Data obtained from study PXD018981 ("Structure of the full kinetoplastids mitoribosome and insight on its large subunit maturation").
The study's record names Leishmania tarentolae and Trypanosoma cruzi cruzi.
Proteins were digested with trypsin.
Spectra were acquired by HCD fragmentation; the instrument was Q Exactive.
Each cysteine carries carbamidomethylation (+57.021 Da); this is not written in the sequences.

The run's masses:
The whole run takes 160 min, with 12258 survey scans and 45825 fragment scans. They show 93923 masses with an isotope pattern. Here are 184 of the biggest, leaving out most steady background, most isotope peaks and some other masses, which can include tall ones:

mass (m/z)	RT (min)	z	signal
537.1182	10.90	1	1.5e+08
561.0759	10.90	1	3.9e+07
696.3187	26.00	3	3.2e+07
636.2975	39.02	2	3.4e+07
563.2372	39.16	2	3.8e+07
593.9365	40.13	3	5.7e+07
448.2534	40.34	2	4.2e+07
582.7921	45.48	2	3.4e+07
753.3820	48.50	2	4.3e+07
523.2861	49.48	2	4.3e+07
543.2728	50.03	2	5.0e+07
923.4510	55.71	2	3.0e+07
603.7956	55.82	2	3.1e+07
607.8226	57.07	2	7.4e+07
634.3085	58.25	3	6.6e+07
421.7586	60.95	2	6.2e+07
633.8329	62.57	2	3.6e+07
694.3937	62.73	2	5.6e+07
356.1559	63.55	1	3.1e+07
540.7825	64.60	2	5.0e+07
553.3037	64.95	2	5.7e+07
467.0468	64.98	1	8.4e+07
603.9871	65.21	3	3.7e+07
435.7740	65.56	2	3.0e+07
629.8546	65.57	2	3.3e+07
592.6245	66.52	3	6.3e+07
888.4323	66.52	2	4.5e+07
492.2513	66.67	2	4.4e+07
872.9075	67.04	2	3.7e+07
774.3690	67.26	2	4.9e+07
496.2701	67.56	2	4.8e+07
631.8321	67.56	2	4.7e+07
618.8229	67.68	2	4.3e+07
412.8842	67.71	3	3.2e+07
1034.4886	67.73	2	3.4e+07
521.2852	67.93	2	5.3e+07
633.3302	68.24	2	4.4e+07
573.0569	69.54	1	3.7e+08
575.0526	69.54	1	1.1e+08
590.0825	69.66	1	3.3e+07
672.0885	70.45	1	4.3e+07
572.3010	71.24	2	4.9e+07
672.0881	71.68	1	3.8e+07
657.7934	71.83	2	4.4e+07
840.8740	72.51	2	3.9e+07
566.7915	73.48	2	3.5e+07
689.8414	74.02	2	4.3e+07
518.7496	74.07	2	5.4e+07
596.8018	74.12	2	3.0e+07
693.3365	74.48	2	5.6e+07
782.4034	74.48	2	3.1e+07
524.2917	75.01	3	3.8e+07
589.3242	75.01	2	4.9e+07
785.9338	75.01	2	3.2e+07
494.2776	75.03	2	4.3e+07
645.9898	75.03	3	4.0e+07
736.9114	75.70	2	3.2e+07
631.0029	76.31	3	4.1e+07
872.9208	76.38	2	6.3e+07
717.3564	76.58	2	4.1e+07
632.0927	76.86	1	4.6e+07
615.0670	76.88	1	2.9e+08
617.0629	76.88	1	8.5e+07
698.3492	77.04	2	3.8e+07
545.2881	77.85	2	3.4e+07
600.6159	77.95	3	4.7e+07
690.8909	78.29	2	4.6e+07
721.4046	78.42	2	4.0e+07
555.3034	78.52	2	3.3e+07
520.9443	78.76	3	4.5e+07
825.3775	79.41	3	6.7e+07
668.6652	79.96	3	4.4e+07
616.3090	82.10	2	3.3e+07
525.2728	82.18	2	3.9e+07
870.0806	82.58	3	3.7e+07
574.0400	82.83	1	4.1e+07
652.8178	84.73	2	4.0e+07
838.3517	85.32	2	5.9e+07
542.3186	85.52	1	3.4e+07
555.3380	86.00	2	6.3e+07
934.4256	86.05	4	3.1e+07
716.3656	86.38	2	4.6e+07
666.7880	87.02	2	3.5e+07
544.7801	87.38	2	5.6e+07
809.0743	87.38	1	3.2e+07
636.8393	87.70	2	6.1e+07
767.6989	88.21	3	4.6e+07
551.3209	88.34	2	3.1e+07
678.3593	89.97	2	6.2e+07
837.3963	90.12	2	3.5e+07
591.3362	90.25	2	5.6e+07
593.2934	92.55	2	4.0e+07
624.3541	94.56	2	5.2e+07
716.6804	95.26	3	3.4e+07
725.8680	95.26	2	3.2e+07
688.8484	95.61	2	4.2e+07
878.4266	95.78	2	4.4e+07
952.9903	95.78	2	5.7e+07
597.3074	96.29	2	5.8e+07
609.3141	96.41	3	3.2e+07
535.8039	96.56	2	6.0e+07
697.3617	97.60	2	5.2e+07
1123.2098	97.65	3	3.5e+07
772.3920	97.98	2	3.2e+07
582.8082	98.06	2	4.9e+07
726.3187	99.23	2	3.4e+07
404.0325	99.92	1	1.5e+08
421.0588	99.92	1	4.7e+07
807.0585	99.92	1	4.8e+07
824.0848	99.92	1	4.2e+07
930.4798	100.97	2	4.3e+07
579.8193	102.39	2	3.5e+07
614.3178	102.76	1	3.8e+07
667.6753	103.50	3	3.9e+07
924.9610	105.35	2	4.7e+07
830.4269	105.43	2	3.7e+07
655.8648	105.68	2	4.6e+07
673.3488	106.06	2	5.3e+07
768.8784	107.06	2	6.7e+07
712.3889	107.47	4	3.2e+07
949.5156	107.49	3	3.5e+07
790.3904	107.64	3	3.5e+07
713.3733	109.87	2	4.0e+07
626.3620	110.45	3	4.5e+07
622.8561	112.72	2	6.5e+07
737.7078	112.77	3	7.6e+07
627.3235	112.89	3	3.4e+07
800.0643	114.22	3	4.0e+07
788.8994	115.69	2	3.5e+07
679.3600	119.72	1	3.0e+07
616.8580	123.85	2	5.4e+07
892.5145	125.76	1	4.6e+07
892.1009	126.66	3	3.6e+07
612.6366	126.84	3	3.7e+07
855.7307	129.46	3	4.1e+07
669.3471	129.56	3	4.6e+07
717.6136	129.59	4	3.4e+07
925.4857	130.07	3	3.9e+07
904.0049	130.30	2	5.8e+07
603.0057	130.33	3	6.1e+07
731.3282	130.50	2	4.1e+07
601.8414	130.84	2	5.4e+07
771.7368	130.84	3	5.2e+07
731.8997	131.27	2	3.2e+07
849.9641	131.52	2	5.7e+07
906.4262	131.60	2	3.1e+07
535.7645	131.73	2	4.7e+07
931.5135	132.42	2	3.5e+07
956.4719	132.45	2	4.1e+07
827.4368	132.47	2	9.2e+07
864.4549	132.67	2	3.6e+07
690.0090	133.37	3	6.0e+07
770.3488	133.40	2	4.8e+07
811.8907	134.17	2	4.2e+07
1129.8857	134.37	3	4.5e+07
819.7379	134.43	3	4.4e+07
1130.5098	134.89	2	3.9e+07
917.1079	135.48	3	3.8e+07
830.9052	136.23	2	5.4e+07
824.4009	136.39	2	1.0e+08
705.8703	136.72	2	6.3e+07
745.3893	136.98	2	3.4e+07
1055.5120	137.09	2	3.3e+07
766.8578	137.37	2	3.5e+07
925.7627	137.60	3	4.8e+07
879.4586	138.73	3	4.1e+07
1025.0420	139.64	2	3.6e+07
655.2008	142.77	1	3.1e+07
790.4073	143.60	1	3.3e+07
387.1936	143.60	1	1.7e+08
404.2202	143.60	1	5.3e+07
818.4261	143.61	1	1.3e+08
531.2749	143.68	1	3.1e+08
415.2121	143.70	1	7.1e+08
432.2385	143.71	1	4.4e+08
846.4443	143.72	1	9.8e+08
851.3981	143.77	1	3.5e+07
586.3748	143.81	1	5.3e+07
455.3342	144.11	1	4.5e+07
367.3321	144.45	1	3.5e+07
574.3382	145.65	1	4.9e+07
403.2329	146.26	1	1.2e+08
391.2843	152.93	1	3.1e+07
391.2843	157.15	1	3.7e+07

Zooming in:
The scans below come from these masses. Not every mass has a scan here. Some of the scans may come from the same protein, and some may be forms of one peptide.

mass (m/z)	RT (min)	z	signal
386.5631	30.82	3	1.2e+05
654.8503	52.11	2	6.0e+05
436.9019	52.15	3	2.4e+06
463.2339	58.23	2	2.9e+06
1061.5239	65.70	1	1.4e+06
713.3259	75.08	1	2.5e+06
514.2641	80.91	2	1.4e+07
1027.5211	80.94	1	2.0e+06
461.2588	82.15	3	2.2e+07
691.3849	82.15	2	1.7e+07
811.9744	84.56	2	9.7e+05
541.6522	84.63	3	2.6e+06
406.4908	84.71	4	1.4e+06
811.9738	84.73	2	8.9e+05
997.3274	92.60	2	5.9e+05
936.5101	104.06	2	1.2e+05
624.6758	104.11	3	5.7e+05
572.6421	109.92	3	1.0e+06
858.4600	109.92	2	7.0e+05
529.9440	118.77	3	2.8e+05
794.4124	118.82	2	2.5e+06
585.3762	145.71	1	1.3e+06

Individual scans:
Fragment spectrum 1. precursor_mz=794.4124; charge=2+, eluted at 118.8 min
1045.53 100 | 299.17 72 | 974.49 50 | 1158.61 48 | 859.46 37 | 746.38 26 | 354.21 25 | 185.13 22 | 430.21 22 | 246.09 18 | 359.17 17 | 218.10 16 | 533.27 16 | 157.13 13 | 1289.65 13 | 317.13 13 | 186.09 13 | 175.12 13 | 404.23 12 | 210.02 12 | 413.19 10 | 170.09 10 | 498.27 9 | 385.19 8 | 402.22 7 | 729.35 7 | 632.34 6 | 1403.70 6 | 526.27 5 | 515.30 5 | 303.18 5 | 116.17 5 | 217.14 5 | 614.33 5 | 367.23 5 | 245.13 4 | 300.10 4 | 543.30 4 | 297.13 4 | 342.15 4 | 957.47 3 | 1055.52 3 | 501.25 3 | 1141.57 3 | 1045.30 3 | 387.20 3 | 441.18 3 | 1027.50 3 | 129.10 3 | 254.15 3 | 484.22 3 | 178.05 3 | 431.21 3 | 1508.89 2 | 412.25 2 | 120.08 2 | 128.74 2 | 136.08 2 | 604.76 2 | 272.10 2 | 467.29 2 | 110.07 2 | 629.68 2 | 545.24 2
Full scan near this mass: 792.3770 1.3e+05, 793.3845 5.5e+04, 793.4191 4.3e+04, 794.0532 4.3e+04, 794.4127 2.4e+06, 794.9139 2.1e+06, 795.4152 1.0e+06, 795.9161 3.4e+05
Peak assignments:
175.12 y1 +R
303.18 y2 +Q
404.23 y3 +T
533.27 y4 +E
632.34 y5 +V
746.38 y6 +N
859.46 y7 +L
974.49 y8 +D
1045.53 y9 +A
1158.61 y10 +L
1289.65 y11 +M
1403.70 y12 +N
185.13 b2 +LA
299.17 b3 +N
430.21 b4 +M
543.30 b5 +L
614.33 b6 +A
729.35 b7 +D
957.47 y8-NH3
413.19 b4-NH3
526.27 b5-NH3
157.13 a2
402.22 a4
515.30 a5
186.09 int AN
217.14 int ML-CO
218.10 int NM-CO
245.13 int ML
246.09 int NM
317.13 int ANM
359.17 int NML
Sequences that fit:
#1 LANMLADLNVETQR | 0.99
Source protein: Kinteoplast poly(A) polymerase complex 1 subunit (LtaPh_3228700, A0A640KPE5)

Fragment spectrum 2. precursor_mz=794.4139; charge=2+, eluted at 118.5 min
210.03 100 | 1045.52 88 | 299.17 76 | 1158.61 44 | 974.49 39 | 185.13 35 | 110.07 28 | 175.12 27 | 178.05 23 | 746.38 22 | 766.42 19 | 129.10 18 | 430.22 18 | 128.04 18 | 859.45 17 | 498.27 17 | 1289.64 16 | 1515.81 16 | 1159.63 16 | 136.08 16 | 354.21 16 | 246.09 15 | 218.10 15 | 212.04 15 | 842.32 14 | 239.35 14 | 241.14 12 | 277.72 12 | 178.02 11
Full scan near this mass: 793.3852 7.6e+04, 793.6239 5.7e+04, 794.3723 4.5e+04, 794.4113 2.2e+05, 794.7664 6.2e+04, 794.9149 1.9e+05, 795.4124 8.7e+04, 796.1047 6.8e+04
Same precursor as scan 1 and at about the same time. Shared peaks include that scan's b4, y1, y6, y7, y8, y9, y10 and y11.
Peak assignments:
175.12 y1 +R
746.38 y6
859.45 y7 +L
974.49 y8 +D
1045.52 y9 +A
1158.61 y10 +L
1289.64 y11 +M
185.13 b2 +LA
299.17 b3 +N
430.22 b4 +M
218.10 int NM-CO
246.09 int NM
Sequences that fit:
#1 LANMLADLNVETQR | 0.99
Source protein: Kinteoplast poly(A) polymerase complex 1 subunit (LtaPh_3228700, A0A640KPE5)

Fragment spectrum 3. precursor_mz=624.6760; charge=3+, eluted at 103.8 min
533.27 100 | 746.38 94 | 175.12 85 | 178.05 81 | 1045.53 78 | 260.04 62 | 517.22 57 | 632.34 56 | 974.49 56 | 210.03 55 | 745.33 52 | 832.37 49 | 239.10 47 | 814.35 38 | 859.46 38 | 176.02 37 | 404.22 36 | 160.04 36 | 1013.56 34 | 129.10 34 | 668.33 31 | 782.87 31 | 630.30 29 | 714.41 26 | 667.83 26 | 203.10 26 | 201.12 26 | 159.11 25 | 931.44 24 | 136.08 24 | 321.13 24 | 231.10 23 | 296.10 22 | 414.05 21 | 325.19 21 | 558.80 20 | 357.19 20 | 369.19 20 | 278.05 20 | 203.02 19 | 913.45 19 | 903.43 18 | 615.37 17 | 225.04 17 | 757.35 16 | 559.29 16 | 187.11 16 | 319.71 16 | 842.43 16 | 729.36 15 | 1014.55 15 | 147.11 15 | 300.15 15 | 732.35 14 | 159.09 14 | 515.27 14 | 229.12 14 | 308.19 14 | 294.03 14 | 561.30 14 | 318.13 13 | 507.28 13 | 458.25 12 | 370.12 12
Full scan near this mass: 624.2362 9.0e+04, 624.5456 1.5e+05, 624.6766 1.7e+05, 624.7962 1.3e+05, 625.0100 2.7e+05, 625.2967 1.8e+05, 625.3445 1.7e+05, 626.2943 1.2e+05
Compared with scan 2, the neutral mass is about 284.19 Da heavier. The peaks in common include that scan's y1, y6, y7, y8 and y9. Moved by the same mass: that scan's b4 to 714.41 (b6 here).
Peak assignments:
175.12 y1 +R
404.22 y3 +TQ
533.27 y4 +E
632.34 y5 +V
746.38 y6 +N
859.46 y7 +L
974.49 y8 +D
1045.53 y9 +A
714.41 b6
1013.56 b9 +LAD
507.28 b9++
515.27 y4-H2O
729.36 y6-NH3
842.43 y7-NH3
300.15 int LAD
Sequences that fit:
#1 RKLANMLADLNVETQR | 0.99
Source protein: Kinteoplast poly(A) polymerase complex 1 subunit (LtaPh_3228700, A0A640KPE5)
Probably mixed in: RAECIDSVTESMSVAEDAAAARR/4 at m/z 624.55, with b3 357.19, b4 517.22, y6 615.37, b5 630.30, b6 745.33, b7 832.37, b8 931.44

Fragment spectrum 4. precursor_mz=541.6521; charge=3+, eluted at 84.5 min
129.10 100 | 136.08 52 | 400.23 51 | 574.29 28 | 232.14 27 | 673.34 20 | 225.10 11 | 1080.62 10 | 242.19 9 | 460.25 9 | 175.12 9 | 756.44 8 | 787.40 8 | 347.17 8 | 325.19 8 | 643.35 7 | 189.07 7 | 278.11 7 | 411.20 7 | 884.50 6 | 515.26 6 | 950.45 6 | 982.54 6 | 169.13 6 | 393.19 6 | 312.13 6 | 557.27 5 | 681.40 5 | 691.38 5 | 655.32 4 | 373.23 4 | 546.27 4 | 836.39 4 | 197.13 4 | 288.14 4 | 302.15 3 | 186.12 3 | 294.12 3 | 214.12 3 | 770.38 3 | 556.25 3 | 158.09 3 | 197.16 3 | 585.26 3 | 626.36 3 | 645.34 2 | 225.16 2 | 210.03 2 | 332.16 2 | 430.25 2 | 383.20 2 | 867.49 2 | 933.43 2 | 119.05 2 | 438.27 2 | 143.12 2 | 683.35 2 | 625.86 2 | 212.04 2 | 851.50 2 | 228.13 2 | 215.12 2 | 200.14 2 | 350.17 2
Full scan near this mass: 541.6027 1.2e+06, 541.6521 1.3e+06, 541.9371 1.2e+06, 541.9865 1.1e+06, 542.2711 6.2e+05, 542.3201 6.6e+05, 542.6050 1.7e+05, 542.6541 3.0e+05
Peak assignments:
175.12 y1 +R
400.23 y3 +PQ
515.26 y4 +D
643.35 y5 +K
756.44 y6 +L
884.50 y7 +Q
1080.62 y9 +PV
625.86 y11++ +GL
691.38 y12++ +M
242.19 b2 +LK
373.23 b3 +M
430.25 b4 +G
158.09 y1-NH3
383.20 y3-NH3
225.16 b2-NH3
302.15 int MGL
325.19 int PVQ
438.27 int LPVQ
681.40 int PVQLKD
626.36 y11++ iso1
Sequences that fit:
#1 LKMGLPVQLKDPQR | 0.99
Source protein: Kinteoplast poly(A) polymerase complex 1 subunit (LtaPh_3228700, A0A640KPE5)
Probably mixed in: SHSVYVYNVNLDGR/3 at m/z 541.60, with b2 225.10, y2 232.14, b3 312.13, y3 347.17, b4 411.20, y4 460.25, y5 574.29, y7 787.40, b7 836.39

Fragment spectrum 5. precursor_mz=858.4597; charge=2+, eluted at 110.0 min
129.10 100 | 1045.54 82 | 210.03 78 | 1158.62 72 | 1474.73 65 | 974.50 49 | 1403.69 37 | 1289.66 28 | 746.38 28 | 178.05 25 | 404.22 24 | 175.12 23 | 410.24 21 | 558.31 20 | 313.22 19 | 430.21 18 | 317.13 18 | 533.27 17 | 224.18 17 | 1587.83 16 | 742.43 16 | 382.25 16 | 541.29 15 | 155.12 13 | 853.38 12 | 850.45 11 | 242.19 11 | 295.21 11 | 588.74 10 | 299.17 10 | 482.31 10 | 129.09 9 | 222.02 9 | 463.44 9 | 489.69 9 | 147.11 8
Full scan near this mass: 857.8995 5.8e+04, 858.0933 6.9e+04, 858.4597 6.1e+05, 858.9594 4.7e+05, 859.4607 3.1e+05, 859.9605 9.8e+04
Compared with scan 2, this peptide measures about 128.09 Da heavier. The peaks in common include scan 2's y1, y6, y8, y9, y10 and y11. Moved by the same mass: that scan's b2 to 313.22 (b3 here), b4 to 558.31 (b5 here).
Peak assignments:
175.12 y1 +R
404.22 y3 +TQ
533.27 y4 +E
746.38 y6 +NV
974.50 y8 +DL
1045.54 y9 +A
1158.62 y10 +L
1289.66 y11 +M
1403.69 y12 +N
1474.73 y13 +A
1587.83 y14 +L
242.19 b2 +KL
313.22 b3 +A
558.31 b5 +NM
742.43 b7 +LA
224.18 b2-H2O
295.21 b3-H2O
410.24 b4-NH3
541.29 b5-NH3
299.17 int LAN
430.21 int LANM
Sequences that fit:
#1 KLANMLADLNVETQR | 0.99
Source protein: Kinteoplast poly(A) polymerase complex 1 subunit (LtaPh_3228700, A0A640KPE5)

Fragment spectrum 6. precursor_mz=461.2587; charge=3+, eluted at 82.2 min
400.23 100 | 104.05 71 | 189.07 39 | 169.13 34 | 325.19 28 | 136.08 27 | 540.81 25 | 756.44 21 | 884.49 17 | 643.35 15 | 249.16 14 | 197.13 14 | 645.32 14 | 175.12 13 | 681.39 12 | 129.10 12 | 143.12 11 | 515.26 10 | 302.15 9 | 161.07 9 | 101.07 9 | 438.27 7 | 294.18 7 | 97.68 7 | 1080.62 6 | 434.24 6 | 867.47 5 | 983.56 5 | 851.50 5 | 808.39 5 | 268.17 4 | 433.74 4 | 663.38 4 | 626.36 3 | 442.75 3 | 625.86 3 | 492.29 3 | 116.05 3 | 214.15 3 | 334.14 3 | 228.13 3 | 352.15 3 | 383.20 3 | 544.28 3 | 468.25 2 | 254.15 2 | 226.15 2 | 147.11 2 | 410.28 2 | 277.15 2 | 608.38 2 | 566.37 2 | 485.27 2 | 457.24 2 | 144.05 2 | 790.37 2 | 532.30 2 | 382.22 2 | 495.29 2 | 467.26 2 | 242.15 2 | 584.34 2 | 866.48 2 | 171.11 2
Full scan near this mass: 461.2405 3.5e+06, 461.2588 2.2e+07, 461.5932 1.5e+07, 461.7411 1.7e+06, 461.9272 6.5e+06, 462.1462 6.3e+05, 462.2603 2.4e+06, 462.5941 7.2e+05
Against scan 4, the neutral mass is about 241.18 Da lighter. The peaks in common include that scan's y1, y3, y4, y5, y6, y7, y9 and y11++. Shifted by that mass: that scan's b4 to 189.07 (b2 here).
Peak assignments:
175.12 y1 +R
400.23 y3 +PQ
515.26 y4 +D
643.35 y5 +K
756.44 y6 +L
884.49 y7 +Q
442.75 y7++
983.56 y8 +V
492.29 y8++
1080.62 y9 +P
540.81 y9++
625.86 y11++ +GL
189.07 b2 +MG
302.15 b3 +L
382.22 y3-H2O
383.20 y3-NH3
866.48 y7-H2O
867.47 y7-NH3
433.74 y7-H2O++
434.24 y7-NH3++
532.30 y9-NH3++
161.07 a2
143.12 int GL-CO
169.13 int PV-CO
171.11 int GL
197.13 int PV
214.15 int QL-CO
228.13 int VQ
242.15 int QL
268.17 int GLP
325.19 int PVQ
438.27 int LPVQ
485.27 int QLKD
566.37 int PVQLK
681.39 int PVQLKD
101.07 imm(Q)
104.05 imm(M)
626.36 y11++ iso1
Sequences that fit:
#1 MGLPVQLKDPQR | 0.99
Source protein: Kinteoplast poly(A) polymerase complex 1 subunit (LtaPh_3228700, A0A640KPE5)

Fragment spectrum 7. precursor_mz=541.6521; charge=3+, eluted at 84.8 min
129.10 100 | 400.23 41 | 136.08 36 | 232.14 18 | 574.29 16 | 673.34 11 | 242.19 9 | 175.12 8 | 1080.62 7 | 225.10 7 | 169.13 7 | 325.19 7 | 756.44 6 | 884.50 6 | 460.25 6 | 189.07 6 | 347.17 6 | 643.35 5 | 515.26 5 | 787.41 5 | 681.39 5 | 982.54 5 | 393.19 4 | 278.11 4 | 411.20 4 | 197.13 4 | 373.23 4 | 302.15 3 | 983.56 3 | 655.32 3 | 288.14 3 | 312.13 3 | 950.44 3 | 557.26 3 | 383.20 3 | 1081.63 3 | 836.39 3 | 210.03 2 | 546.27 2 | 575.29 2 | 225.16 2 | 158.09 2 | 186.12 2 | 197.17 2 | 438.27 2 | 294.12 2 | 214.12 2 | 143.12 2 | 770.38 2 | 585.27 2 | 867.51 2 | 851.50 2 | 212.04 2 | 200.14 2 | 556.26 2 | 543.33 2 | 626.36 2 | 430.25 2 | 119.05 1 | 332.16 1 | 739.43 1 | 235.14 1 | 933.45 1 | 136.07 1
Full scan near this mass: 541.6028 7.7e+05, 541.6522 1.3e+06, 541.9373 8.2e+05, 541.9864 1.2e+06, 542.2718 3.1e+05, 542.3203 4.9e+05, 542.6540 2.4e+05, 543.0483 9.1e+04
The same precursor as scan 4 and at about the same time. Recurring here: scan 4's b4, y1, y3, y4, y5, y6, y7 and y9.
Peak assignments:
175.12 y1 +R
400.23 y3 +PQ
515.26 y4 +D
643.35 y5 +K
756.44 y6 +L
884.50 y7 +Q
983.56 y8 +V
1080.62 y9 +P
242.19 b2 +LK
373.23 b3 +M
430.25 b4 +G
543.33 b5 +L
867.51 b8 +PVQ
158.09 y1-NH3
383.20 y3-NH3
225.16 b2-NH3
302.15 int MGL
325.19 int PVQ
438.27 int LPVQ
681.39 int PVQLKD
Sequences that fit:
#1 LKMGLPVQLKDPQR | 0.99
Source protein: Kinteoplast poly(A) polymerase complex 1 subunit (LtaPh_3228700, A0A640KPE5)
Probably mixed in: SHSVYVYNVNLDGR/3 at m/z 541.60, with b2 225.10, y2 232.14, b3 312.13, y3 347.17, b4 411.20, y4 460.25, y5 574.29, y7 787.41, b7 836.39, b8 950.44

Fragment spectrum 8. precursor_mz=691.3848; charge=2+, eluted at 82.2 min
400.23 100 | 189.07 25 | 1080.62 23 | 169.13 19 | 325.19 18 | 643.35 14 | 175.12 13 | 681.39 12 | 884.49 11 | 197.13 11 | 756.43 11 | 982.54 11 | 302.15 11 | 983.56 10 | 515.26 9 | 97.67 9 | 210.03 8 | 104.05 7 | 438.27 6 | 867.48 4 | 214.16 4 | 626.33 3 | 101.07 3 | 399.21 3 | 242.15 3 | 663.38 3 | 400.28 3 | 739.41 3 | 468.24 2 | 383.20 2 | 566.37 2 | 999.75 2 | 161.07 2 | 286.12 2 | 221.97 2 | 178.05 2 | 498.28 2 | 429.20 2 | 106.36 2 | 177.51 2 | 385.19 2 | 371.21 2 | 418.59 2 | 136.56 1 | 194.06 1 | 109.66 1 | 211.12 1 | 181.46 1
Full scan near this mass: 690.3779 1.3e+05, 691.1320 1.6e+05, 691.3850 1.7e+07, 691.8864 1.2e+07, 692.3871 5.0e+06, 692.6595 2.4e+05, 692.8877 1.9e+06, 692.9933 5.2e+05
The same neutral mass as scan 6, at another charge and at about the same time. Shared peaks include scan 6's y1, y3, y4, y5, y6, y7, y8 and y9.
Peak assignments:
175.12 y1 +R
400.23 y3 +PQ
515.26 y4 +D
643.35 y5 +K
756.43 y6 +L
884.49 y7 +Q
983.56 y8 +V
1080.62 y9 +P
189.07 b2 +MG
302.15 b3 +L
399.21 b4 +P
498.28 b5 +V
626.33 b6 +Q
982.54 b9 +LKD
383.20 y3-NH3
161.07 a2
371.21 a4
169.13 int PV-CO
197.13 int PV
214.16 int QL-CO
242.15 int QL
325.19 int PVQ
438.27 int LPVQ
566.37 int PVQLK
681.39 int PVQLKD
101.07 imm(Q)
104.05 imm(M)
Sequences that fit:
#1 MGLPVQLKDPQR | 0.99
Source protein: Kinteoplast poly(A) polymerase complex 1 subunit (LtaPh_3228700, A0A640KPE5)

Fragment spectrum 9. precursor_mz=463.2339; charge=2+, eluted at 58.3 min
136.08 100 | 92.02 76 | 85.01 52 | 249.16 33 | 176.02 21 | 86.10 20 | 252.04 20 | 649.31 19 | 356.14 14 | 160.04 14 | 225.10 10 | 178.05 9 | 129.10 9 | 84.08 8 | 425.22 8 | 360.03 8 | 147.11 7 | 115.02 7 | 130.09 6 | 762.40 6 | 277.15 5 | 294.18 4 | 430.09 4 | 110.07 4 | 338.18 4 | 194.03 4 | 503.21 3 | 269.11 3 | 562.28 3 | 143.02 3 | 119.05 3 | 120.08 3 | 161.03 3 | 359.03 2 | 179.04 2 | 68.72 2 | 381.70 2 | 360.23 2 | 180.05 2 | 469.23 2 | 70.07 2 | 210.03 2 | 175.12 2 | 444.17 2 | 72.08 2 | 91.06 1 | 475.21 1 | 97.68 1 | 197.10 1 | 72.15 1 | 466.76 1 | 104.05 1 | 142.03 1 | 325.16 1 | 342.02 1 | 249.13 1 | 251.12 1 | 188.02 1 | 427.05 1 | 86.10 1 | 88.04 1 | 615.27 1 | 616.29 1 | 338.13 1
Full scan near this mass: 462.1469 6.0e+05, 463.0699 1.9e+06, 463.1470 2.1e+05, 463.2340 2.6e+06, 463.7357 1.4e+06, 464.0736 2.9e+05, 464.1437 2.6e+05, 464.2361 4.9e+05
Peak assignments:
147.11 y1 +K
294.18 y2 +F
425.22 y3 +M
562.28 y4 +H
649.31 y5 +S
325.16 y5++
762.40 y6 +L
381.70 y6++
277.15 b2 +YL
129.10 y1-H2O
130.09 y1-NH3
249.16 a2
197.10 int SH-CO
225.10 int SH
269.11 int HM
338.13 int SHM-H2O
338.18 int LSH
356.14 int SHM
469.23 int LSHM
503.21 int SHMF
84.08 imm(K-NH3)
86.10 imm(L/I)
104.05 imm(M)
110.07 imm(H)
120.08 imm(F)
136.08 imm(Y)
Sequences that fit:
#1 YLSHMFK | 0.99
Source protein: Kinteoplast poly(A) polymerase complex 1 subunit (LtaPh_3228700, A0A640KPE5)

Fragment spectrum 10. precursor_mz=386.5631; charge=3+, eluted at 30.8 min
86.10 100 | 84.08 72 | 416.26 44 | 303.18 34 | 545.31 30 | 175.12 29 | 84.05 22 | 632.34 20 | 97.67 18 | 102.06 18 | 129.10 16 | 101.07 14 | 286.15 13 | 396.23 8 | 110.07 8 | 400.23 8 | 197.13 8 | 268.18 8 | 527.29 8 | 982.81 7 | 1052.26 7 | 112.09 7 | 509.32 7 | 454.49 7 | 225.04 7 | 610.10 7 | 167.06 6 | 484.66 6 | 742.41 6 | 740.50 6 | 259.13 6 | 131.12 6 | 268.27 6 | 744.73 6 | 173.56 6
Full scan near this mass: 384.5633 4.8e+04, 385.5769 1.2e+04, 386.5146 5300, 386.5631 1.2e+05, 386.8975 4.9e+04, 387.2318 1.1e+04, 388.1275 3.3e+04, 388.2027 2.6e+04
Peak assignments:
175.12 y1 +R
303.18 y2 +Q
416.26 y3 +L
545.31 y4 +E
632.34 y5 +S
742.41 b6
286.15 y2-NH3
527.29 y4-H2O
268.18 b2-NH3
396.23 b3-NH3
509.32 b4-NH3
84.05 imm(E-H2O)
84.08 imm(K-NH3)
86.10 imm(L/I)
101.07 imm(Q)
102.06 imm(E)
112.09 imm(R-NH3)
Sequences that fit:
#1 KRQLSELQR | 0.99
Source protein: Kinteoplast poly(A) polymerase complex 1 subunit (LtaPh_3228700, A0A640KPE5)

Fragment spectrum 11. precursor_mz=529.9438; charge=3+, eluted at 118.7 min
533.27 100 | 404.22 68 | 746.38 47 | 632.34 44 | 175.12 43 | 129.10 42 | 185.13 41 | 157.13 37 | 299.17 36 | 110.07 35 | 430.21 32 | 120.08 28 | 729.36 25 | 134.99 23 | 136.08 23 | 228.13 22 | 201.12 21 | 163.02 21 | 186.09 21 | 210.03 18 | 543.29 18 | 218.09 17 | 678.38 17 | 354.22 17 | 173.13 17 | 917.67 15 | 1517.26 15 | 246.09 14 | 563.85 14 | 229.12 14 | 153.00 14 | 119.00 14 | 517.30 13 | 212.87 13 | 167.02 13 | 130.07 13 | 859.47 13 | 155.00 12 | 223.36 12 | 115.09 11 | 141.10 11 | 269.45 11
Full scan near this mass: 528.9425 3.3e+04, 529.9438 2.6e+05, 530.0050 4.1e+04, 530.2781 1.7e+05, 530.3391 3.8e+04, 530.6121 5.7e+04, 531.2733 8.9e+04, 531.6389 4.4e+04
Same neutral mass as scan 1, at another charge and at about the same time. Shared peaks include scan 1's b5, b7, y1, y3, y4, y5, y6 and y7.
Peak assignments:
175.12 y1 +R
404.22 y3 +TQ
533.27 y4 +E
632.34 y5 +V
746.38 y6 +N
859.47 y7 +L
185.13 b2 +LA
299.17 b3 +N
430.21 b4 +M
543.29 b5 +L
729.36 b7 +AD
157.13 a2
186.09 int AN
201.12 int DL-CO
218.09 int NM-CO
228.13 int LN
229.12 int DL
246.09 int NM
Sequences that fit:
#1 LANMLADLNVETQR | 0.99
Source protein: Kinteoplast poly(A) polymerase complex 1 subunit (LtaPh_3228700, A0A640KPE5)

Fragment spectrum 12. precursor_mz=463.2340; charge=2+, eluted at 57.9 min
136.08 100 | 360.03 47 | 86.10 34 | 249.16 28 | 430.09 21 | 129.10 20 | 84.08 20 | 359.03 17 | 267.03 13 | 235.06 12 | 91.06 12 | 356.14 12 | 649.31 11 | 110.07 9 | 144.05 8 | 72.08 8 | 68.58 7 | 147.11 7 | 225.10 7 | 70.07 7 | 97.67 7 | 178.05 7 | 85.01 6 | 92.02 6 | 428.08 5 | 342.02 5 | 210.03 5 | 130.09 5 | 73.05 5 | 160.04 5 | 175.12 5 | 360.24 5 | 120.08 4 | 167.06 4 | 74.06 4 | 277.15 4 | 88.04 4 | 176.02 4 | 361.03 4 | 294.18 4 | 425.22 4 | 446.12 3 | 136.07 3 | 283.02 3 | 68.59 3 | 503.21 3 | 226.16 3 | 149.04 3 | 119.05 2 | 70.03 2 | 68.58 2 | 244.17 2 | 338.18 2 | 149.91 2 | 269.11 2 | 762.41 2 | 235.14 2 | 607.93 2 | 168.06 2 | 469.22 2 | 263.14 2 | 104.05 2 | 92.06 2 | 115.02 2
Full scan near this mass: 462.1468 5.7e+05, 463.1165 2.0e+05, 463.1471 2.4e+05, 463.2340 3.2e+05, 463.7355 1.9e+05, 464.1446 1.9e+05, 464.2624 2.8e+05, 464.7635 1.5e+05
The same precursor as scan 9 and at about the same time. The peaks in common include that scan's b2, y1, y2, y3, y5 and y6.
Peak assignments:
147.11 y1 +K
294.18 y2 +F
425.22 y3 +M
649.31 y5 +SH
762.41 y6 +L
277.15 b2 +YL
129.10 y1-H2O
130.09 y1-NH3
249.16 a2
338.18 int LSH
356.14 int SHM
469.22 int LSHM
503.21 int SHMF
84.08 imm(K-NH3)
86.10 imm(L/I)
104.05 imm(M)
110.07 imm(H)
120.08 imm(F)
136.08 imm(Y)
Sequences that fit:
#1 YLSHMFK | 0.90
Source protein: Kinteoplast poly(A) polymerase complex 1 subunit (LtaPh_3228700, A0A640KPE5)

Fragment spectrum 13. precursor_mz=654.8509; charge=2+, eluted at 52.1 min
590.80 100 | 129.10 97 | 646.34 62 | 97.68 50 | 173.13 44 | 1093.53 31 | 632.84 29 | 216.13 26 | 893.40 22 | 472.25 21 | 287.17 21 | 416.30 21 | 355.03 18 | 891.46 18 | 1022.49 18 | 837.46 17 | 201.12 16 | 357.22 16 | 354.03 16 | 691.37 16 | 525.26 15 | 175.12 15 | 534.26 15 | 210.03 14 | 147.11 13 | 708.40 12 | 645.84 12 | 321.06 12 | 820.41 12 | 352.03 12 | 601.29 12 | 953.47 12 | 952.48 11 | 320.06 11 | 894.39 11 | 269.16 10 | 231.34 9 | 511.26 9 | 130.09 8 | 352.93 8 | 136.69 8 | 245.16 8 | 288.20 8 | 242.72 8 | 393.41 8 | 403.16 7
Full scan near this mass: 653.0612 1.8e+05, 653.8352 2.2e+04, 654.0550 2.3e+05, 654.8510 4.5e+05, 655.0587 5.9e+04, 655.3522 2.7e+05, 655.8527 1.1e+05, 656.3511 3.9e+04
Peak assignments:
147.11 y1 +K
416.30 y3 +RL
708.40 y5 +YE
837.46 y6 +E
952.48 y7 +D
201.12 b2 +TV
357.22 b3 +R
472.25 b4 +D
601.29 b5 +E
893.40 b7 +YE
525.26 b8++ +R
129.10 y1-H2O
130.09 y1-NH3
691.37 y5-NH3
820.41 y6-NH3
173.13 a2
645.84 precursor-H2O++
646.34 precursor-NH3++
Sequences that fit:
#1 TVRDEYERLK | 0.50
#2 TVRDEYERIK | 0.50
Source protein: Kinteoplast poly(A) polymerase complex 1 subunit (LtaPh_3228700, A0A640KPE5)

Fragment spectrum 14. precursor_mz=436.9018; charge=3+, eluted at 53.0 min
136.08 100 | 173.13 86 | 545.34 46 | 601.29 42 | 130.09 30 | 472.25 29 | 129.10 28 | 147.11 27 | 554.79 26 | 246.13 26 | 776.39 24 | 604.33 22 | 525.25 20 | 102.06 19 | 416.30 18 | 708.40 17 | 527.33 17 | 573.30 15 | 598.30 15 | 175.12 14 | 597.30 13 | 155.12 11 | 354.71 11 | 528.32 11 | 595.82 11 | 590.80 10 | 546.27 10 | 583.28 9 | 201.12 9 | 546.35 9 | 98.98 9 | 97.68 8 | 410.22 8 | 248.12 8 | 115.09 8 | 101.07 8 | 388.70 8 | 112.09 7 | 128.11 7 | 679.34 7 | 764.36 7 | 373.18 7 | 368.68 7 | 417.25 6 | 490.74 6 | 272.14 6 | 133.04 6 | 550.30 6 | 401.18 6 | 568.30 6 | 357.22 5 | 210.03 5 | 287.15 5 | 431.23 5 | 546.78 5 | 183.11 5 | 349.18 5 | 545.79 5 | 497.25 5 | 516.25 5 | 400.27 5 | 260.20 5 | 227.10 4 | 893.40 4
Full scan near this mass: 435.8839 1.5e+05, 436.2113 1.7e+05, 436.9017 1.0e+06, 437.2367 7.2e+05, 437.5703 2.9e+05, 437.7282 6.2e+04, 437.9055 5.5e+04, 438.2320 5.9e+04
Peak assignments:
147.11 y1 +K
260.20 y2 +L
416.30 y3 +R
545.34 y4 +E
708.40 y5 +Y
354.71 y5++
554.79 y8++ +RDE
604.33 y9++ +V
201.12 b2 +TV
357.22 b3 +R
472.25 b4 +D
601.29 b5 +E
764.36 b6 +Y
893.40 b7 +E
525.25 b8++ +R
129.10 y1-H2O
130.09 y1-NH3
527.33 y4-H2O
528.32 y4-NH3
410.22 y6-H2O++
545.79 y8-H2O++
595.82 y9-NH3++
183.11 b2-H2O
583.28 b5-H2O
516.25 b8-H2O++
173.13 a2
573.30 a5
272.14 int RD
401.18 int RDE
102.06 imm(E)
112.09 imm(R-NH3)
136.08 imm(Y)
Sequences that fit:
#1 TVRDEYERLK | 0.50
#2 TVRDEYERIK | 0.50
Source protein: Kinteoplast poly(A) polymerase complex 1 subunit (LtaPh_3228700, A0A640KPE5)

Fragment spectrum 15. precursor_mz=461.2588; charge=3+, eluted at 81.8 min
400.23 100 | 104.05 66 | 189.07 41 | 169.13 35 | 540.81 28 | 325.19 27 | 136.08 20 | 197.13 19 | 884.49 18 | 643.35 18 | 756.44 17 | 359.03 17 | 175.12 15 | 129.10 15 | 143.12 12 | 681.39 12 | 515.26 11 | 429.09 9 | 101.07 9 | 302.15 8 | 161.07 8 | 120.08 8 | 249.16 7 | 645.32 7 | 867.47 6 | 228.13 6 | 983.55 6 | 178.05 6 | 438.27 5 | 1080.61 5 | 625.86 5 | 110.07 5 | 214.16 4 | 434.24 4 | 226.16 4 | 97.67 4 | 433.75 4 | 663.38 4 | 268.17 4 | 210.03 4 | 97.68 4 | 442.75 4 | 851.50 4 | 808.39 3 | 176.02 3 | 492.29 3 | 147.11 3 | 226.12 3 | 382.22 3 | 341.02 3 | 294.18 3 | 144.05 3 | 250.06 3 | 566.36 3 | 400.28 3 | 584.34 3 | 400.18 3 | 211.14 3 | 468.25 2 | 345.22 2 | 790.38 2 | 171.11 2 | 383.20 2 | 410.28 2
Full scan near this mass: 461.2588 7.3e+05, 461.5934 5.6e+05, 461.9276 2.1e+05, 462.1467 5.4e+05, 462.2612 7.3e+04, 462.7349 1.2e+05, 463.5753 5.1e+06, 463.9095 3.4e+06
Same precursor as scan 6 and at about the same time. The peaks in common include that scan's y5, y6, y7, y7++, y8++, y9, y9++ and y11++.
Peak assignments:
175.12 y1 +R
400.23 y3 +PQ
515.26 y4 +D
643.35 y5 +K
756.44 y6 +L
884.49 y7 +Q
442.75 y7++
492.29 y8++ +V
1080.61 y9 +P
540.81 y9++
625.86 y11++ +GL
189.07 b2 +MG
302.15 b3 +L
382.22 y3-H2O
383.20 y3-NH3
867.47 y7-NH3
433.75 y7-H2O++
434.24 y7-NH3++
161.07 a2
143.12 int GL-CO
169.13 int PV-CO
171.11 int GL
197.13 int PV
211.14 int LP
226.12 int PQ
228.13 int VQ
268.17 int GLP
325.19 int PVQ
438.27 int LPVQ
566.36 int PVQLK
681.39 int PVQLKD
101.07 imm(Q)
104.05 imm(M)
Sequences that fit:
#1 MGLPVQLKDPQR | 0.99
Source protein: Kinteoplast poly(A) polymerase complex 1 subunit (LtaPh_3228700, A0A640KPE5)

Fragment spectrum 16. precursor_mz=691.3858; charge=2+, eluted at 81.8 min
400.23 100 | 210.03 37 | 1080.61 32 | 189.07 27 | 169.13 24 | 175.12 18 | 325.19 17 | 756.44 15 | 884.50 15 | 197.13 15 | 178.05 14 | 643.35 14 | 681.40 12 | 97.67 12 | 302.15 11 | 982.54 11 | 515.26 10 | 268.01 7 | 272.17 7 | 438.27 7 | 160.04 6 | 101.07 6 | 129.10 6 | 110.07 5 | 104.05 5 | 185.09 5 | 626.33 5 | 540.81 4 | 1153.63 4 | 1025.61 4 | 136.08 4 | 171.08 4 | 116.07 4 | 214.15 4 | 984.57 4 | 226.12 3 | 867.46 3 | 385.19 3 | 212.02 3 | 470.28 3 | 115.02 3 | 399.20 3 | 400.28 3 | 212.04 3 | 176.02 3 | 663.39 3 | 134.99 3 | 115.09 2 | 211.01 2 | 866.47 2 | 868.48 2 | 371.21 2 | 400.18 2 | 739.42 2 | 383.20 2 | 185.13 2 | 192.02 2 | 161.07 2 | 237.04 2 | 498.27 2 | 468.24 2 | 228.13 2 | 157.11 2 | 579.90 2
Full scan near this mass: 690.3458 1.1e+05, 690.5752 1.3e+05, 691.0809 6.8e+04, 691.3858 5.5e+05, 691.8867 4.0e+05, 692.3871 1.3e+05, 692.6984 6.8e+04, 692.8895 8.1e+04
The same precursor as scan 8 and at about the same time. The peaks in common include that scan's b9, y1, y3, y4, y5, y6, y7 and y9.
Peak assignments:
175.12 y1 +R
400.23 y3 +PQ
515.26 y4 +D
643.35 y5 +K
756.44 y6 +L
884.50 y7 +Q
1080.61 y9 +PV
540.81 y9++
189.07 b2 +MG
302.15 b3 +L
399.20 b4 +P
498.27 b5 +V
626.33 b6 +Q
739.42 b7 +L
982.54 b9 +KD
157.11 y1-H2O
383.20 y3-NH3
866.47 y7-H2O
867.46 y7-NH3
161.07 a2
371.21 a4
470.28 a5
169.13 int PV-CO
197.13 int PV
226.12 int PQ
228.13 int VQ
325.19 int PVQ
438.27 int LPVQ
101.07 imm(Q)
104.05 imm(M)
Sequences that fit:
#1 MGLPVQLKDPQR | 0.99
Source protein: Kinteoplast poly(A) polymerase complex 1 subunit (LtaPh_3228700, A0A640KPE5)

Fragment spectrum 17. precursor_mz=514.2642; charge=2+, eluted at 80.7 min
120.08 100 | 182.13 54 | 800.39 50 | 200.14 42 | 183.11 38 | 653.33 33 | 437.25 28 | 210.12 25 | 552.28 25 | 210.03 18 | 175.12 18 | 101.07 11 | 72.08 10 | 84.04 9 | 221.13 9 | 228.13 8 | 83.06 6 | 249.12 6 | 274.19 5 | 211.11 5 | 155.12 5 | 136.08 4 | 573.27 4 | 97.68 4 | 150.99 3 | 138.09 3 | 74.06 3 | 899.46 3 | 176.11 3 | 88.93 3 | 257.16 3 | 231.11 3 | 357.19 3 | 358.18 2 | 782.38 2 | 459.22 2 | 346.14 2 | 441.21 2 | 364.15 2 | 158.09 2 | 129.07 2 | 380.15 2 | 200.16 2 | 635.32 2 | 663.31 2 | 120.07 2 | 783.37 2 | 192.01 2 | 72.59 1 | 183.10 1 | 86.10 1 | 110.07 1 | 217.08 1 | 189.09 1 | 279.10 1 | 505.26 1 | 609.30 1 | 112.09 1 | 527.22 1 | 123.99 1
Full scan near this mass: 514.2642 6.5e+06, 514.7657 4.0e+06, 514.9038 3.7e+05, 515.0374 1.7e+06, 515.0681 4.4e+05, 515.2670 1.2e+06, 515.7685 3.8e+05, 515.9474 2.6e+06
Peak assignments:
175.12 y1 +R
274.19 y2 +V
437.25 y3 +Y
552.28 y4 +D
653.33 y5 +T
800.39 y6 +F
899.46 y7 +V
228.13 b2 +QV
158.09 y1-NH3
257.16 y2-NH3
635.32 y5-H2O
782.38 y6-H2O
783.37 y6-NH3
210.12 b2-H2O
211.11 b2-NH3
357.19 b3-H2O
358.18 b3-NH3
459.22 b4-NH3
573.27 b5-H2O
101.07 a1
200.14 a2
505.26 precursor-H2O++
189.09 int TD-CO
217.08 int TD
221.13 int FT-CO
231.11 int FT-H2O
249.12 int FT
279.10 int DY
346.14 int FTD-H2O
364.15 int FTD
380.15 int TDY
527.22 int FTDY
72.08 imm(V)
74.06 imm(T)
84.04 imm(Q-NH3)
112.09 imm(R-NH3)
120.08 imm(F)
136.08 imm(Y)
Sequences that fit:
#1 QVFTDYVR | 0.99
Source protein: Kinteoplast poly(A) polymerase complex 1 subunit (LtaPh_3228700, A0A640KPE5)

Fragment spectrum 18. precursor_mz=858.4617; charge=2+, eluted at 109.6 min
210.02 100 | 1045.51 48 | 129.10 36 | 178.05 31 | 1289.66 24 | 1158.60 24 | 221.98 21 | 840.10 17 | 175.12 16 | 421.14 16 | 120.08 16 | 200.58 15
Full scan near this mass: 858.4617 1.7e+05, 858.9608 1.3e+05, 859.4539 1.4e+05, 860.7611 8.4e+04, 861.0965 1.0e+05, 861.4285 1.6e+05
Same precursor as scan 5 and at about the same time. Shared peaks include that scan's y1, y10 and y11.
Peak assignments:
175.12 y1 +R
1045.51 y9
1158.60 y10 +L
1289.66 y11 +M
Sequences that fit:
#1 KLANMLADLNVETQR | 0.90
Source protein: Kinteoplast poly(A) polymerase complex 1 subunit (LtaPh_3228700, A0A640KPE5)

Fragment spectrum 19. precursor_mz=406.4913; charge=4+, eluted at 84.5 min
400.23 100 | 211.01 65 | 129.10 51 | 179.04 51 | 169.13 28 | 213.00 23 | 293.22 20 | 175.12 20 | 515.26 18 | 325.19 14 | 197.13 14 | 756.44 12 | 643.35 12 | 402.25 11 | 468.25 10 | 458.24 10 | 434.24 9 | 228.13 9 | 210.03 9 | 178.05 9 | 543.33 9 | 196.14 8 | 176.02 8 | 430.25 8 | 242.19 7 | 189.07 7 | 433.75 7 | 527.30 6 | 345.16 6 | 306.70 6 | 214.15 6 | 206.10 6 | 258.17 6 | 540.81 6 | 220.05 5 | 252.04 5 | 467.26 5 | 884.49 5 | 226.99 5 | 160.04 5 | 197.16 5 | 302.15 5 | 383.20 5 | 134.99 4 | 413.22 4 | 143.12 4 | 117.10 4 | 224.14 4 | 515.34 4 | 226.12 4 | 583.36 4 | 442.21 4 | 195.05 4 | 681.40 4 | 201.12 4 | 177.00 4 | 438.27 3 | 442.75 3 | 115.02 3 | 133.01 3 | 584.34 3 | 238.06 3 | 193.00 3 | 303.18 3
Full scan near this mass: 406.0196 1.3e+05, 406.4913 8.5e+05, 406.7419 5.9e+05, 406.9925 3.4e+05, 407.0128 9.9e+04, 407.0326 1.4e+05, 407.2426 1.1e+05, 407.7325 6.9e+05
The same neutral mass as scan 4, at another charge and at about the same time. Shared peaks include scan 4's b2, b4, y1, y3, y4, y5, y6 and y7.
Peak assignments:
175.12 y1 +R
303.18 y2 +Q
400.23 y3 +P
515.26 y4 +D
643.35 y5 +K
756.44 y6 +L
884.49 y7 +Q
442.75 y7++
540.81 y9++ +PV
242.19 b2 +LK
430.25 b4 +MG
543.33 b5 +L
383.20 y3-NH3
433.75 y7-H2O++
434.24 y7-NH3++
413.22 b4-NH3
402.25 a4
515.34 a5
302.15 int MGL
325.19 int PVQ
438.27 int LPVQ
681.40 int PVQLKD
Sequences that fit:
#1 LKMGLPVQLKDPQR | 0.99
Source protein: Kinteoplast poly(A) polymerase complex 1 subunit (LtaPh_3228700, A0A640KPE5)

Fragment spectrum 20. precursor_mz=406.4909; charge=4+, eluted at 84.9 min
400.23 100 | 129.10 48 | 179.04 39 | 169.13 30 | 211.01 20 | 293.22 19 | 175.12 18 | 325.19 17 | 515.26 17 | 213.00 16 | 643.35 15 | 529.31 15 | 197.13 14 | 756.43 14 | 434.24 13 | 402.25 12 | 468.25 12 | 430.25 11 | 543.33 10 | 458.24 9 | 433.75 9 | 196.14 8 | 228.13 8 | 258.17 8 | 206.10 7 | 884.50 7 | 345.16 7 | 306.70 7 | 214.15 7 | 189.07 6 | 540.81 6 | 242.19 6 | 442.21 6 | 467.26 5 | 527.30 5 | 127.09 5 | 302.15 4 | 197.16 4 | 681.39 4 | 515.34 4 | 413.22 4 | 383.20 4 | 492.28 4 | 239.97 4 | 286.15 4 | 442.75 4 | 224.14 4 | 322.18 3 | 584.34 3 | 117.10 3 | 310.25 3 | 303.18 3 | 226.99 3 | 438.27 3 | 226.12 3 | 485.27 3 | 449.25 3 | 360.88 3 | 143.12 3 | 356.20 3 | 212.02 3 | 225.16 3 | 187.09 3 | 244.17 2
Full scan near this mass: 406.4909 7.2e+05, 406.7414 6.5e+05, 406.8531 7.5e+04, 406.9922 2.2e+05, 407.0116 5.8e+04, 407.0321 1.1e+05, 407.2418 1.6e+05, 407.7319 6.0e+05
The same neutral mass as scan 4, at another charge and at about the same time. The peaks in common include that scan's b2, b4, y1, y3, y4, y5, y6 and y7.
Peak assignments:
175.12 y1 +R
303.18 y2 +Q
400.23 y3 +P
515.26 y4 +D
643.35 y5 +K
322.18 y5++
756.43 y6 +L
884.50 y7 +Q
442.75 y7++
492.28 y8++ +V
540.81 y9++ +P
360.88 y9+++
242.19 b2 +LK
430.25 b4 +MG
543.33 b5 +L
286.15 y2-NH3
383.20 y3-NH3
433.75 y7-H2O++
434.24 y7-NH3++
225.16 b2-NH3
356.20 b3-NH3
413.22 b4-NH3
402.25 a4
515.34 a5
169.13 int PV-CO
189.07 int MG
197.13 int PV
226.12 int PQ
228.13 int VQ
302.15 int MGL
325.19 int PVQ
438.27 int LPVQ
485.27 int QLKD
681.39 int PVQLKD
Sequences that fit:
#1 LKMGLPVQLKDPQR | 0.99
Source protein: Kinteoplast poly(A) polymerase complex 1 subunit (LtaPh_3228700, A0A640KPE5)

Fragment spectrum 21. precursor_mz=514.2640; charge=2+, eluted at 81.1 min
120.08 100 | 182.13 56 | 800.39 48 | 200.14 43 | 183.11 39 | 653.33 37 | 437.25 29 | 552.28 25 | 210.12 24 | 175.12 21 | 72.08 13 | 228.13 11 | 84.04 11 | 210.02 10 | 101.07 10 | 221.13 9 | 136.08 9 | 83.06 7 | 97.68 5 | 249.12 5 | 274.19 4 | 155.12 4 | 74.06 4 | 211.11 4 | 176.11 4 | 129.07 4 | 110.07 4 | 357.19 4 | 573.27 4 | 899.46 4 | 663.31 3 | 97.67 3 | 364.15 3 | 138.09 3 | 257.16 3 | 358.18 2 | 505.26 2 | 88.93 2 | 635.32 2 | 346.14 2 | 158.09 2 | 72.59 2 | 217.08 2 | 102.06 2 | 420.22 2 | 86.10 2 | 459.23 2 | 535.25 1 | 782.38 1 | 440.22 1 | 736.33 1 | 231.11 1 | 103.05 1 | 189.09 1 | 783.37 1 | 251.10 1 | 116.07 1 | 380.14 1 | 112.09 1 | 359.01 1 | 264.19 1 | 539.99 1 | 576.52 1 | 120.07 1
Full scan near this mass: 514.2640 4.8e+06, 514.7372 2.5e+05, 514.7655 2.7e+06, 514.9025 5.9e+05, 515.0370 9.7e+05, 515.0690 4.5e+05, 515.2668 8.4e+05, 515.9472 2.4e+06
Same precursor as scan 17 and at about the same time. The peaks in common include scan 17's b2, y1, y2, y3, y4, y5, y6 and y7.
Peak assignments:
175.12 y1 +R
274.19 y2 +V
437.25 y3 +Y
552.28 y4 +D
653.33 y5 +T
800.39 y6 +F
899.46 y7 +V
228.13 b2 +QV
158.09 y1-NH3
257.16 y2-NH3
420.22 y3-NH3
535.25 y4-NH3
635.32 y5-H2O
782.38 y6-H2O
783.37 y6-NH3
210.12 b2-H2O
211.11 b2-NH3
357.19 b3-H2O
358.18 b3-NH3
459.23 b4-NH3
573.27 b5-H2O
736.33 b6-H2O
101.07 a1
200.14 a2
505.26 precursor-H2O++
189.09 int TD-CO
217.08 int TD
221.13 int FT-CO
231.11 int FT-H2O
249.12 int FT
346.14 int FTD-H2O
364.15 int FTD
380.14 int TDY
72.08 imm(V)
74.06 imm(T)
84.04 imm(Q-NH3)
112.09 imm(R-NH3)
120.08 imm(F)
136.08 imm(Y)
Sequences that fit:
#1 QVFTDYVR | 0.99
Source protein: Kinteoplast poly(A) polymerase complex 1 subunit (LtaPh_3228700, A0A640KPE5)

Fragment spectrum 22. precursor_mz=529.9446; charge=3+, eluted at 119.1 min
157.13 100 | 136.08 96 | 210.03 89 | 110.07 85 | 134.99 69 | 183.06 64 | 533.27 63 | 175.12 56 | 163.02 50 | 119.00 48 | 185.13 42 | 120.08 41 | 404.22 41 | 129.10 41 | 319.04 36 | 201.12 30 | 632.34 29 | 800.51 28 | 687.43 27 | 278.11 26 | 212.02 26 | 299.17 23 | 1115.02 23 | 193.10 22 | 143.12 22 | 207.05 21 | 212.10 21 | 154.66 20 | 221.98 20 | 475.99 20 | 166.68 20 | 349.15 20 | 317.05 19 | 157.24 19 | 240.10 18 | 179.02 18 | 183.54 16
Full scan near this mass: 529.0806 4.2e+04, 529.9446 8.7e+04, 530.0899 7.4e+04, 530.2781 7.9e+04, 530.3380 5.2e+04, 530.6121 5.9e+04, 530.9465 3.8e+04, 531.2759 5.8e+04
Same neutral mass as scan 2, at another charge. The peaks in common include that scan's b2, b3 and y1.
Peak assignments:
175.12 y1 +R
404.22 y3 +TQ
533.27 y4 +E
632.34 y5 +V
185.13 b2 +LA
299.17 b3 +N
157.13 a2
Sequences that fit:
#1 LANMLADLNVETQR | 0.90
Source protein: Kinteoplast poly(A) polymerase complex 1 subunit (LtaPh_3228700, A0A640KPE5)

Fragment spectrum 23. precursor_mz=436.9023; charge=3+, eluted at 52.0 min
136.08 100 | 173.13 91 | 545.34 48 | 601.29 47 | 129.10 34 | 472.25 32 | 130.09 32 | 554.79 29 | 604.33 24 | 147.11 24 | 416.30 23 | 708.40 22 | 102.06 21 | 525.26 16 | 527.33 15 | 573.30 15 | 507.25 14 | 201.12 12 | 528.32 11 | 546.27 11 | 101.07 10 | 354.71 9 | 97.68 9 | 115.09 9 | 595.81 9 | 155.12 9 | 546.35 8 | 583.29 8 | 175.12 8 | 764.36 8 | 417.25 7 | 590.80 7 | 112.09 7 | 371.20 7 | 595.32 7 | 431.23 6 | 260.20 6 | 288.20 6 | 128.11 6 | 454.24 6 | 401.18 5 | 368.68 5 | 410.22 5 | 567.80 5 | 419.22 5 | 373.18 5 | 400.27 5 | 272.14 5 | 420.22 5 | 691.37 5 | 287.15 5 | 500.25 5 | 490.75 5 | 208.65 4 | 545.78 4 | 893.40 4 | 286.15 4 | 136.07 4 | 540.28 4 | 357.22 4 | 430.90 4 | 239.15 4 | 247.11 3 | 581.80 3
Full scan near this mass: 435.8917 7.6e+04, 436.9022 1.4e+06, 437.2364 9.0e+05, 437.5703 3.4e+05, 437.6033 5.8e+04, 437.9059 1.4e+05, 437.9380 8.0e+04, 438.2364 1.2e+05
Peak assignments:
147.11 y1 +K
260.20 y2 +L
416.30 y3 +R
208.65 y3++
545.34 y4 +E
708.40 y5 +Y
354.71 y5++
419.22 y6++ +E
554.79 y8++ +RD
604.33 y9++ +V
201.12 b2 +TV
357.22 b3 +R
472.25 b4 +D
601.29 b5 +E
764.36 b6 +Y
893.40 b7 +E
525.26 b8++ +R
581.80 b9++ +L
129.10 y1-H2O
130.09 y1-NH3
527.33 y4-H2O
528.32 y4-NH3
691.37 y5-NH3
410.22 y6-H2O++
545.78 y8-H2O++
595.32 y9-H2O++
595.81 y9-NH3++
454.24 b4-H2O
583.29 b5-H2O
173.13 a2
573.30 a5
430.90 precursor-H2O+++
272.14 int RD
286.15 int ER
371.20 int VRD
401.18 int RDE
500.25 int VRDE
102.06 imm(E)
112.09 imm(R-NH3)
136.08 imm(Y)
Sequences that fit:
#1 TVRDEYERLK | 0.50
#2 TVRDEYERIK | 0.50
Source protein: Kinteoplast poly(A) polymerase complex 1 subunit (LtaPh_3228700, A0A640KPE5)

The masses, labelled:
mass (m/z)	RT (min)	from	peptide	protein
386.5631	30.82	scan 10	KRQLSELQR	Kinteoplast poly(A) polymerase complex 1 subunit (A0A640KPE5)
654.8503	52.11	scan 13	TVRDEYERLK (I or L uncertain)	Kinteoplast poly(A) polymerase complex 1 subunit (A0A640KPE5)
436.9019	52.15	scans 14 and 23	TVRDEYERLK (I or L uncertain)	Kinteoplast poly(A) polymerase complex 1 subunit (A0A640KPE5)
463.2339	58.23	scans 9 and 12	YLSHMFK	Kinteoplast poly(A) polymerase complex 1 subunit (A0A640KPE5)
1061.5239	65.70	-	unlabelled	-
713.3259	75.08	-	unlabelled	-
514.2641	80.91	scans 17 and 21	QVFTDYVR	Kinteoplast poly(A) polymerase complex 1 subunit (A0A640KPE5)
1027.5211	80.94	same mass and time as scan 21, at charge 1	QVFTDYVR	Kinteoplast poly(A) polymerase complex 1 subunit (A0A640KPE5)
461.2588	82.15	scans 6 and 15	MGLPVQLKDPQR	Kinteoplast poly(A) polymerase complex 1 subunit (A0A640KPE5)
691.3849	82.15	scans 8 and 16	MGLPVQLKDPQR	Kinteoplast poly(A) polymerase complex 1 subunit (A0A640KPE5)
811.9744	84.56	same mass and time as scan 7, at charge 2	LKMGLPVQLKDPQR	Kinteoplast poly(A) polymerase complex 1 subunit (A0A640KPE5)
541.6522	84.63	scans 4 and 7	LKMGLPVQLKDPQR	Kinteoplast poly(A) polymerase complex 1 subunit (A0A640KPE5)
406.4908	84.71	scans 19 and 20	LKMGLPVQLKDPQR	Kinteoplast poly(A) polymerase complex 1 subunit (A0A640KPE5)
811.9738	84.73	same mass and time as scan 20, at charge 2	LKMGLPVQLKDPQR	Kinteoplast poly(A) polymerase complex 1 subunit (A0A640KPE5)
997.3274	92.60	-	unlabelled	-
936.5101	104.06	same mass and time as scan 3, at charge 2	RKLANMLADLNVETQR	Kinteoplast poly(A) polymerase complex 1 subunit (A0A640KPE5)
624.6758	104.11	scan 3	RKLANMLADLNVETQR	Kinteoplast poly(A) polymerase complex 1 subunit (A0A640KPE5)
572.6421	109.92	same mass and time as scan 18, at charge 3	KLANMLADLNVETQR	Kinteoplast poly(A) polymerase complex 1 subunit (A0A640KPE5)
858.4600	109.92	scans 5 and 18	KLANMLADLNVETQR	Kinteoplast poly(A) polymerase complex 1 subunit (A0A640KPE5)
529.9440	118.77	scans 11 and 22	LANMLADLNVETQR	Kinteoplast poly(A) polymerase complex 1 subunit (A0A640KPE5)
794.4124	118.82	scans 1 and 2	LANMLADLNVETQR	Kinteoplast poly(A) polymerase complex 1 subunit (A0A640KPE5)
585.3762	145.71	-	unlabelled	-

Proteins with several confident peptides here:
- Scans 1, 2, 3, 4, 5, 6, 7, 8, 9, 10, 11, 12, 13, 14, 15, 16, 17, 18, 19, 20, 21, 22 and 23: 9 peptides of Kinteoplast poly(A) polymerase complex 1 subunit (LtaPh_3228700, A0A640KPE5). These scans cover residues 154-175, 209-216, 229-251 and 266-274 of its 838 residues.